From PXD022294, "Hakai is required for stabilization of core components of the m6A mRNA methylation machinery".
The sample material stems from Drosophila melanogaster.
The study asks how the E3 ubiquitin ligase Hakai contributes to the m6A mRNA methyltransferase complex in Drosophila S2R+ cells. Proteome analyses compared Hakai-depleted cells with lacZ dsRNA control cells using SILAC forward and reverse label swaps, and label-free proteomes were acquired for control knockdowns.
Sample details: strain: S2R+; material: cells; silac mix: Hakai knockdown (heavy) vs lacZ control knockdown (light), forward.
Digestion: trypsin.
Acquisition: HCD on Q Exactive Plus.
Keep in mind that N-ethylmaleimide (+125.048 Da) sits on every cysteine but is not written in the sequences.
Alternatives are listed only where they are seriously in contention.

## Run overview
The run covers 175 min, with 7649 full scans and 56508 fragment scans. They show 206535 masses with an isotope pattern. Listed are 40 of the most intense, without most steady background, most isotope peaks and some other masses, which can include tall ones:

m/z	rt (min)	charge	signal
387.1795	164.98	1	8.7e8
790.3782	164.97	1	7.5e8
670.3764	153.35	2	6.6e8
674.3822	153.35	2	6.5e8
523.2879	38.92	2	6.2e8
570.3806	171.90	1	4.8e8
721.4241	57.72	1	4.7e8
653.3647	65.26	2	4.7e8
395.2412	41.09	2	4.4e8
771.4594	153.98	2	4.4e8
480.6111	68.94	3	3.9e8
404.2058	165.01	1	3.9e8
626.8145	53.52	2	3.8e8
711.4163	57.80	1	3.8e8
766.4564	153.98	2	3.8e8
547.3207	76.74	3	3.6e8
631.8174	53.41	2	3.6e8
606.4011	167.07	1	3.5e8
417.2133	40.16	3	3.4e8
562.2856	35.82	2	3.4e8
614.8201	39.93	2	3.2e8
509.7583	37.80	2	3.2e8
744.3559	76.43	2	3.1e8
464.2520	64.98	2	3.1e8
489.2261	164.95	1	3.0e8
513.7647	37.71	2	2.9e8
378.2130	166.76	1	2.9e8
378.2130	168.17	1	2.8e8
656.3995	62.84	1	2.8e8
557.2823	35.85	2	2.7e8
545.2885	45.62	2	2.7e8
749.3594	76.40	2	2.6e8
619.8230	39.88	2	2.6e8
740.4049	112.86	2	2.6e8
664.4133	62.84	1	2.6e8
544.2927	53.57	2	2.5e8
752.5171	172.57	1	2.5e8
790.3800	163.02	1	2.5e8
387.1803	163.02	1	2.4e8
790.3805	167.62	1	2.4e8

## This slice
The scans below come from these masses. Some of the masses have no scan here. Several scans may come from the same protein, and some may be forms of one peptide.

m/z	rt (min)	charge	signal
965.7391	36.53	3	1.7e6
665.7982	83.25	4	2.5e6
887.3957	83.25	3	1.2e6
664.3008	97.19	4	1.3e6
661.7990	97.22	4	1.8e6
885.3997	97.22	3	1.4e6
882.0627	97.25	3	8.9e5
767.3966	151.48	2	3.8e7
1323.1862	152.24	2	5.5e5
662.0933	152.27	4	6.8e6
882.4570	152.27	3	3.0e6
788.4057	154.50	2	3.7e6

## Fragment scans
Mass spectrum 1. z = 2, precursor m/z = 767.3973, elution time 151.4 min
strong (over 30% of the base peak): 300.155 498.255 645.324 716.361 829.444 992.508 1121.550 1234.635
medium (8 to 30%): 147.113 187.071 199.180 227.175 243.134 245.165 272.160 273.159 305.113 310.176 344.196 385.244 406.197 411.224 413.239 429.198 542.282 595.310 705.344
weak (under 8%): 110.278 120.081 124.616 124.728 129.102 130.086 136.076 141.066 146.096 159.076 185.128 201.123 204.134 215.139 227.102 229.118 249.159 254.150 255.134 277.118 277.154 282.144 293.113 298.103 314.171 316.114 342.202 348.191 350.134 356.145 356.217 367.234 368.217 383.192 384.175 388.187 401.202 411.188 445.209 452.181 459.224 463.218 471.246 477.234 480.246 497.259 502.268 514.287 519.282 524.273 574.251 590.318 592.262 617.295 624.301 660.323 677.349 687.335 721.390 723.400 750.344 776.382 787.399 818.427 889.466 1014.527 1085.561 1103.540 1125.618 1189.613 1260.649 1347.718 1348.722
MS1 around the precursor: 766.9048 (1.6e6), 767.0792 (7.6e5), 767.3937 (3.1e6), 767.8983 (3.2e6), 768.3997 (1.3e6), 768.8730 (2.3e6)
Ion assignments:
* 120.081 = imm. F
* 129.102 = y1-H2O
* 130.086 = y1-NH3
* 136.076 = imm. Y
* 147.113 = y1
* 159.076 = a2
* 185.128 = internal LA
* 187.071 = b2
* 199.180 = internal IL-CO
* 201.123 = internal DI-CO
* 215.139 = internal LE-CO
* 227.175 = internal IL
* 229.118 = internal DI
* 243.134 = internal LE
* 249.159 = internal YL-CO
* 272.160 = a3
* 277.154 = internal YL
* 282.144 = b3-H2O
* 293.113 = internal EY
* 300.155 = b3
* 310.176 = y2
* 342.202 = internal DIL
* 348.191 = internal YLA
* 356.217 = internal ILE
* 385.244 = a4
* 388.187 = internal LEY-H2O
* 406.197 = internal LEY
* 411.224 = y3
* 413.239 = b4
* 471.246 = internal DILE
* 477.234 = internal EYLA
* 480.246 = y4-H2O
* 498.255 = y4
* 514.287 = a5
* 519.282 = internal ILEY
* 524.273 = b5-H2O
* 542.282 = b5
* 645.324 = y5
* 677.349 = a6
* 687.335 = b6-H2O
* 705.344 = b6
* 716.361 = y6
* 818.427 = b7
* 829.444 = y7
* 889.466 = b8
* 992.508 = y8
* 1103.540 = y9-H2O
* 1121.550 = y9
* 1234.635 = y10
* 1347.718 = y11
* 1348.722 = y11 isotope
Possible peptides:
1. ADILEYLAFSTYK	0.99

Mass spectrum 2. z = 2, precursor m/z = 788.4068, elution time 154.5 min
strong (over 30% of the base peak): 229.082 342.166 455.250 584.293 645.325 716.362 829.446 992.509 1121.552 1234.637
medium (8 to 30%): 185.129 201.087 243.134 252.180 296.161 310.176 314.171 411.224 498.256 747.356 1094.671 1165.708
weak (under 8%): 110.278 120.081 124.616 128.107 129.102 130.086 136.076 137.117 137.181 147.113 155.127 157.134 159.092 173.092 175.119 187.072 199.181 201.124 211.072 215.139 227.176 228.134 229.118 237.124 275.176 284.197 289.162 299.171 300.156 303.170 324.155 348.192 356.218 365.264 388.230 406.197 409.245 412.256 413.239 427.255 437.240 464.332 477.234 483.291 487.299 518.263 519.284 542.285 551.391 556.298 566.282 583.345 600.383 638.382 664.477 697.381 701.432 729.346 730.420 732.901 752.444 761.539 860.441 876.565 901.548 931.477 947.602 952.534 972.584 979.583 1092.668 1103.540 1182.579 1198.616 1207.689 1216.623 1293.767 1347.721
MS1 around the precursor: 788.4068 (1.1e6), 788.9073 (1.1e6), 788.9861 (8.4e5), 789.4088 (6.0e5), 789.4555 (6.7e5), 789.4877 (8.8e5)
Against scan 1, the neutral mass is about 42.02 Da heavier. The peaks in common include that scan's y4, y5, y6, y7, y8, y9, y10 and y11. Shifted by that mass: that scan's b3 to 342.166, b4 to 455.250, b5 to 584.293, b6 to 747.356, b7 to 860.441.
Ion assignments:
* 120.081 = imm. F
* 129.102 = y1-H2O
* 130.086 = y1-NH3
* 136.076 = imm. Y
* 147.113 = y1
* 157.134 = internal LA-CO
* 185.129 = internal LA
* 199.181 = internal IL-CO
* 201.087 = a2
* 201.124 = internal DI-CO
* 211.072 = b2-H2O
* 215.139 = internal LE-CO
* 227.176 = internal IL
* 229.082 = b2
* 229.118 = internal DI
* 243.134 = internal LE
* 310.176 = y2
* 314.171 = a3
* 324.155 = b3-H2O
* 342.166 = b3
* 348.192 = internal YLA
* 356.218 = internal ILE
* 406.197 = internal LEY
* 411.224 = y3
* 427.255 = a4
* 437.240 = b4-H2O
* 455.250 = b4
* 477.234 = internal EYLA
* 498.256 = y4
* 519.284 = internal ILEY
* 556.298 = a5
* 566.282 = b5-H2O
* 584.293 = b5
* 645.325 = y5
* 716.362 = y6
* 729.346 = b6-H2O
* 747.356 = b6
* 829.446 = y7
* 860.441 = b7
* 931.477 = b8
* 992.509 = y8
* 1103.540 = y9-H2O
* 1121.552 = y9
* 1216.623 = y10-H2O
* 1234.637 = y10
* 1347.721 = y11
Possible peptides:
1. [Acetyl]-ADILEYLAFSTYK	0.85

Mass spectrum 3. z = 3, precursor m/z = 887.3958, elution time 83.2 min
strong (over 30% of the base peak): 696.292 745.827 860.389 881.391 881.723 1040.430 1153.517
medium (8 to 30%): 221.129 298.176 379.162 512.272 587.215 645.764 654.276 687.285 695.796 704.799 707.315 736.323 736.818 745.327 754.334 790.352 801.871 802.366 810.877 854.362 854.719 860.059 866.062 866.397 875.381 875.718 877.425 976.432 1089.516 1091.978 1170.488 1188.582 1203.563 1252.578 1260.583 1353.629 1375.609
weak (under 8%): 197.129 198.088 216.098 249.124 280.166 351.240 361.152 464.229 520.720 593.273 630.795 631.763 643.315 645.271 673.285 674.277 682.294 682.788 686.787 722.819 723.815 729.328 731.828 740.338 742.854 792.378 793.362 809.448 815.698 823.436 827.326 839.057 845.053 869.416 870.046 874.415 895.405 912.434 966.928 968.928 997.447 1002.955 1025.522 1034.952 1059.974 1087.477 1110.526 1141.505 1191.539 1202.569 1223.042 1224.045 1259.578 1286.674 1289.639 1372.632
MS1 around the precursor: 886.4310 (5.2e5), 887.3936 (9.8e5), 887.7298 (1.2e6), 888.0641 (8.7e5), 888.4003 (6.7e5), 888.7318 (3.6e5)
Ion assignments:
* 198.088 = b2-H2O
* 216.098 = b2
* 361.152 = b3-H2O
* 379.162 = b3
* 464.229 = y4
* 520.720 = y8^2
* 593.273 = y5
* 643.315 = y6-CH4SO
* 645.271 = b10-H2O^2
* 645.764 = b10-NH3^2
* 654.276 = b10^2
* 695.796 = b11-H2O^2
* 696.292 = b11-NH3^2
* 704.799 = b11^2
* 707.315 = y6
* 729.328 = b6
* 745.327 = b12-H2O^2
* 745.827 = b12-NH3^2
* 754.334 = b12^2
* 790.352 = y7-CH4SO
* 801.871 = b13-H2O^2
* 802.366 = b13-NH3^2
* 810.877 = b13^2
* 815.698 = y19^3
* 827.326 = b7-NH3
* 866.062 = p-CH4SO^3
* 866.397 = p-CH4SO^3 isotope
* 881.391 = p-H2O^3
* 881.723 = p-NH3^3
* 895.405 = b14-NH3^2
* 968.928 = b15-NH3^2
* 976.432 = y8-CH4SO
* 1002.955 = y16-CH4SO^2
* 1034.952 = y16^2
* 1040.430 = y8
* 1059.974 = y17-CH4SO^2
* 1089.516 = y9-CH4SO
* 1091.978 = y17^2
* 1141.505 = y18^2
* 1153.517 = y9
* 1170.488 = b9
* 1188.582 = y10-CH4SO
* 1223.042 = y19^2
* 1252.578 = y10
* 1289.639 = y11-CH4SO
* 1353.629 = y11
Possible peptides:
1. QSYVNHDYYHTVLWM[Oxidation]NEAM[Oxidation]AR	0.99

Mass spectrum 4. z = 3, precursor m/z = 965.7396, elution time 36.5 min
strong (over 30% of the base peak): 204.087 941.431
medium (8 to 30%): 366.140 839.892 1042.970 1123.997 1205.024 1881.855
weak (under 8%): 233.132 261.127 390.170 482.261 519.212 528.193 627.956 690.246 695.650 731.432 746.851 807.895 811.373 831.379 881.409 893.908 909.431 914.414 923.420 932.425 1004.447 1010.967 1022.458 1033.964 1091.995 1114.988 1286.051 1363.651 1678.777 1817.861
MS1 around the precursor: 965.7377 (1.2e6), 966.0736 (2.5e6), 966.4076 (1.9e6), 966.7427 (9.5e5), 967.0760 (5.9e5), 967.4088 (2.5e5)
Ion assignments:
* 204.087 = HexNAc
* 233.132 = a2
* 261.127 = b2
* 366.140 = HexHexNAc
* 390.170 = b3
* 482.261 = y4
* 519.212 = b4
* 528.193 = Hex2HexNAc
* 627.956 = Y1^3
* 695.650 = Y2^3
* 839.892 = Y0^2
* 941.431 = Y1^2
* 1042.970 = Y2^2
* 1123.997 = Y3^2
* 1205.024 = Y4^2
* 1286.051 = Y5^2
* 1678.777 = Y0
* 1881.855 = Y1
Possible peptides:
1. M[Oxidation]LEEPTN[Glycan:HexNAc2Hex5]HTQSFTK	0.90

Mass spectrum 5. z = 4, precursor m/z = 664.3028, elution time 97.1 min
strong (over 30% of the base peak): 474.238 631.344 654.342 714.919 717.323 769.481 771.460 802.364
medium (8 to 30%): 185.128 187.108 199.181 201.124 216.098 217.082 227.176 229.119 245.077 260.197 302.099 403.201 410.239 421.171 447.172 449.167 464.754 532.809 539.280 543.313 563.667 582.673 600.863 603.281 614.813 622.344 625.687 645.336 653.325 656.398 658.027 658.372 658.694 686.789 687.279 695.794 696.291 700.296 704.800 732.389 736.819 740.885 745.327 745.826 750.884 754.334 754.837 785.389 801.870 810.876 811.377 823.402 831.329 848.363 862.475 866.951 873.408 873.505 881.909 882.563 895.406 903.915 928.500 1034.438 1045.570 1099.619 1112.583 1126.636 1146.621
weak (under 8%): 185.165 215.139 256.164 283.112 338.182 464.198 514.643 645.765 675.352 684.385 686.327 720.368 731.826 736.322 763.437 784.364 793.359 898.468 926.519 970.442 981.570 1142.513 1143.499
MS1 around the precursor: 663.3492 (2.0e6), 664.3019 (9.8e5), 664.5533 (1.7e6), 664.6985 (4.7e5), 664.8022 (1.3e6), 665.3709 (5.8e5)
Relative to scan 3, the neutral mass is about 5.98 Da lighter. Recurring here: that scan's b2, b11^2, b12^2 and b13^2. Moved by the same mass: that scan's y8 to 1034.438.
Ion assignments:
* 185.128 = y1
* 216.098 = b2
* 256.164 = y2
* 338.182 = internal HTV
* 403.201 = y3
* 410.239 = y4-CH4SO
* 474.238 = y4
* 539.280 = y5-CH4SO
* 603.281 = y5
* 645.765 = b10-NH3^2
* 653.325 = y6-CH4SO
* 695.794 = b11-H2O^2
* 696.291 = b11-NH3^2
* 700.296 = y6-NH3
* 704.800 = b11^2
* 717.323 = y6
* 745.327 = b12-H2O^2
* 745.826 = b12-NH3^2
* 754.334 = b12^2
* 754.837 = b12^2 isotope
* 784.364 = y7-CH4SO
* 801.870 = b13-H2O^2
* 802.364 = b13-NH3^2
* 810.876 = b13^2
* 811.377 = b13^2 isotope
* 848.363 = y7
* 895.406 = b14-NH3^2
* 903.915 = b14^2
* 970.442 = y8-CH4SO
* 1034.438 = y8
Possible peptides:
1. QSYVNHDYYHTVLWMNEAM[Oxidation]AR[Label:13C(6)15N(4)]	0.99

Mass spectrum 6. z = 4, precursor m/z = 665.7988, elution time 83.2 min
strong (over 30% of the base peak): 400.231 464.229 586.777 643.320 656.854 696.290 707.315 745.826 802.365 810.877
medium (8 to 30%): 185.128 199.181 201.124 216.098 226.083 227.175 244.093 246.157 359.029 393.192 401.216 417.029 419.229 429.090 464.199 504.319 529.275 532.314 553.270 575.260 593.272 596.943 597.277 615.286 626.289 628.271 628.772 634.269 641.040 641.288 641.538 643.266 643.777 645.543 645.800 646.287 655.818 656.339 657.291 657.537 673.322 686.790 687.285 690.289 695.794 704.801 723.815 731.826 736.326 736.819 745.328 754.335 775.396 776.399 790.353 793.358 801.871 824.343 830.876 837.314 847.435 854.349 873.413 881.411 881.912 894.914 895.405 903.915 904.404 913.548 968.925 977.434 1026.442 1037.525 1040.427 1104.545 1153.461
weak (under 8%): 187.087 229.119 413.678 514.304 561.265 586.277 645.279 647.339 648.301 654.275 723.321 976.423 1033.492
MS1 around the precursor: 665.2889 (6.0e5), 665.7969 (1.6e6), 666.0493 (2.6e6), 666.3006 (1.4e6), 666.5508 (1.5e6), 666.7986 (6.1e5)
The same neutral mass as scan 3, in a different charge state and at about the same time. Recurring here: that scan's b10^2, b11^2, b12^2, b13^2, y4, y5, y6 and y8.
Ion assignments:
* 201.124 = internal TV
* 216.098 = b2
* 226.083 = internal NE-H2O
* 244.093 = internal NE
* 246.157 = y2
* 393.192 = y3
* 400.231 = y4-CH4SO
* 413.678 = b7-H2O^2
* 464.229 = y4
* 529.275 = y5-CH4SO
* 575.260 = y5-H2O
* 593.272 = y5
* 643.320 = y6-CH4SO
* 654.275 = b10^2
* 690.289 = y6-NH3
* 695.794 = b11-H2O^2
* 696.290 = b11-NH3^2
* 704.801 = b11^2
* 707.315 = y6
* 745.328 = b12-H2O^2
* 745.826 = b12-NH3^2
* 754.335 = b12^2
* 790.353 = y7-CH4SO
* 801.871 = b13-H2O^2
* 802.365 = b13-NH3^2
* 810.877 = b13^2
* 854.349 = y7
* 894.914 = b14-H2O^2
* 895.405 = b14-NH3^2
* 903.915 = b14^2
* 968.925 = b15-NH3^2
* 977.434 = b15^2
* 1026.442 = y16-NH3^2
* 1040.427 = y8
* 1153.461 = b9-NH3
Possible peptides:
1. QSYVNHDYYHTVLWM[Oxidation]NEAM[Oxidation]AR	0.99

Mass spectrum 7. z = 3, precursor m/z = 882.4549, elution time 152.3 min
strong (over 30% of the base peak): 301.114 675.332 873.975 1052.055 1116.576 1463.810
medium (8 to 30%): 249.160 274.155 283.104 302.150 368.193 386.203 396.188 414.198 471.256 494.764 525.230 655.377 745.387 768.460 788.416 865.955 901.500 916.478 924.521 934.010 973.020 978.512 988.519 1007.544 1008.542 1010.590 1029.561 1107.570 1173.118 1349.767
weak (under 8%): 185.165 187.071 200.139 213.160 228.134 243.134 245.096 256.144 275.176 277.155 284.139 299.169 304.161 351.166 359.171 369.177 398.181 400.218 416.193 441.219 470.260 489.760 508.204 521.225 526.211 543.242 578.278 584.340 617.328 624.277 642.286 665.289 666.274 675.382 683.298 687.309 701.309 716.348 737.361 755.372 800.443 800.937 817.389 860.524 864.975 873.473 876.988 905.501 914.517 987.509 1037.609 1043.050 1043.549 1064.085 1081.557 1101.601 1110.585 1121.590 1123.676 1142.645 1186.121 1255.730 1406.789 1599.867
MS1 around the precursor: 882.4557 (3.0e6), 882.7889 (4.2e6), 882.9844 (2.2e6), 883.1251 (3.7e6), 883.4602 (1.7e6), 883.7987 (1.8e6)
Ion assignments:
* 187.071 = b2
* 200.139 = internal NI-CO
* 228.134 = internal NI
* 243.134 = internal IE
* 283.104 = b3-H2O
* 301.114 = b3
* 304.161 = y2
* 386.203 = a4
* 396.188 = b4-H2O
* 414.198 = b4
* 441.219 = y3
* 470.260 = internal NELL
* 525.230 = b5-H2O
* 526.211 = b5-NH3
* 543.242 = b5
* 578.278 = y4
* 675.332 = y5
* 683.298 = b7-H2O
* 701.309 = b7
* 788.416 = y6
* 865.955 = y14^2
* 901.500 = y7
* 916.478 = y15^2
* 973.020 = y16^2
* 1008.542 = y17^2
* 1029.561 = y8
* 1043.050 = y18-H2O^2
* 1043.549 = y18-NH3^2
* 1052.055 = y18^2
* 1107.570 = y19-H2O^2
* 1116.576 = y19^2
* 1142.645 = y9
* 1173.118 = y20^2
* 1255.730 = y10
* 1599.867 = y13
Possible peptides:
1. EGNIESALTMTNELLQLLPHHER	0.99

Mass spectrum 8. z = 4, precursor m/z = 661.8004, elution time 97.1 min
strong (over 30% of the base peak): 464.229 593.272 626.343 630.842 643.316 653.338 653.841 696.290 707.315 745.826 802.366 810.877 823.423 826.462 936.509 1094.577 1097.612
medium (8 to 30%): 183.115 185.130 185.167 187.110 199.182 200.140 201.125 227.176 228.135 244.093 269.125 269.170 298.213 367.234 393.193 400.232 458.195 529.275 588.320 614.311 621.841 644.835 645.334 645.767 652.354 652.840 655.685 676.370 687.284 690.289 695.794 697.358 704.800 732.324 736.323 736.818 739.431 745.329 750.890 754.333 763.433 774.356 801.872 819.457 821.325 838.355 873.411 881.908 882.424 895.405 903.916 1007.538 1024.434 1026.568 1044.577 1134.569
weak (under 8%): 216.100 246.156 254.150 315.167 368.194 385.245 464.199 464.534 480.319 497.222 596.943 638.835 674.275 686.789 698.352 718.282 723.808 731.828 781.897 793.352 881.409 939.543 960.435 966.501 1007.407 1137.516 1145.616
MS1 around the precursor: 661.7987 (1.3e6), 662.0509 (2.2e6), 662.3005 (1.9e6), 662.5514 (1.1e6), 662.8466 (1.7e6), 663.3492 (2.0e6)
Compared with scan 3, this peptide measures about 15.99 Da lighter. The peaks in common include that scan's b2, b11^2, b12^2, b13^2, y4, y5 and y6. Shifted by that mass: scan 3's y8 to 1024.434, y9 to 1137.516.
Ion assignments:
* 216.100 = b2
* 246.156 = y2
* 393.193 = y3
* 400.232 = y4-CH4SO
* 464.229 = y4
* 529.275 = y5-CH4SO
* 593.272 = y5
* 643.316 = y6-CH4SO
* 645.767 = b10-NH3^2
* 690.289 = y6-NH3
* 695.794 = b11-H2O^2
* 696.290 = b11-NH3^2
* 704.800 = b11^2
* 707.315 = y6
* 745.329 = b12-H2O^2
* 745.826 = b12-NH3^2
* 754.333 = b12^2
* 774.356 = y7-CH4SO
* 801.872 = b13-H2O^2
* 802.366 = b13-NH3^2
* 810.877 = b13^2
* 821.325 = y7-NH3
* 838.355 = y7
* 895.405 = b14-NH3^2
* 903.916 = b14^2
* 960.435 = b15-H2O^2
* 1024.434 = y8
* 1137.516 = y9
Possible peptides:
1. QSYVNHDYYHTVLWMNEAM[Oxidation]AR	0.99

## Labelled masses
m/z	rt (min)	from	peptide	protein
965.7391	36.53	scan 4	M[Oxidation]LEEPTN[Glycan:HexNAc2Hex5]HTQSFTK	PH4alphaEFB
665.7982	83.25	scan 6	QSYVNHDYYHTVLWM[Oxidation]NEAM[Oxidation]AR	PH4alphaEFB
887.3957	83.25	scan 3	QSYVNHDYYHTVLWM[Oxidation]NEAM[Oxidation]AR	PH4alphaEFB
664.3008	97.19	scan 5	QSYVNHDYYHTVLWMNEAM[Oxidation]AR[Label:13C(6)15N(4)]	PH4alphaEFB
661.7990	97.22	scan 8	QSYVNHDYYHTVLWMNEAM[Oxidation]AR	PH4alphaEFB
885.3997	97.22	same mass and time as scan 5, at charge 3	QSYVNHDYYHTVLWMNEAM[Oxidation]AR[Label:13C(6)15N(4)]	PH4alphaEFB
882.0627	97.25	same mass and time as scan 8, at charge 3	QSYVNHDYYHTVLWMNEAM[Oxidation]AR	PH4alphaEFB
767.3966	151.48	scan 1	ADILEYLAFSTYK	PH4alphaEFB
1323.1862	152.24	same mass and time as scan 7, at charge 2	EGNIESALTMTNELLQLLPHHER	PH4alphaEFB
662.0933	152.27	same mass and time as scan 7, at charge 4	EGNIESALTMTNELLQLLPHHER	PH4alphaEFB
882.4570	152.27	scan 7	EGNIESALTMTNELLQLLPHHER	PH4alphaEFB
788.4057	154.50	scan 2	[Acetyl]-ADILEYLAFSTYK	PH4alphaEFB

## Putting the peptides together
- Scans 1, 2, 3, 4, 5, 6, 7 and 8: 4 peptides of procollagen-proline 4-dioxygenase (PH4alphaEFB, Q9VA69). These scans cover residues 179-249 of its 550 residues.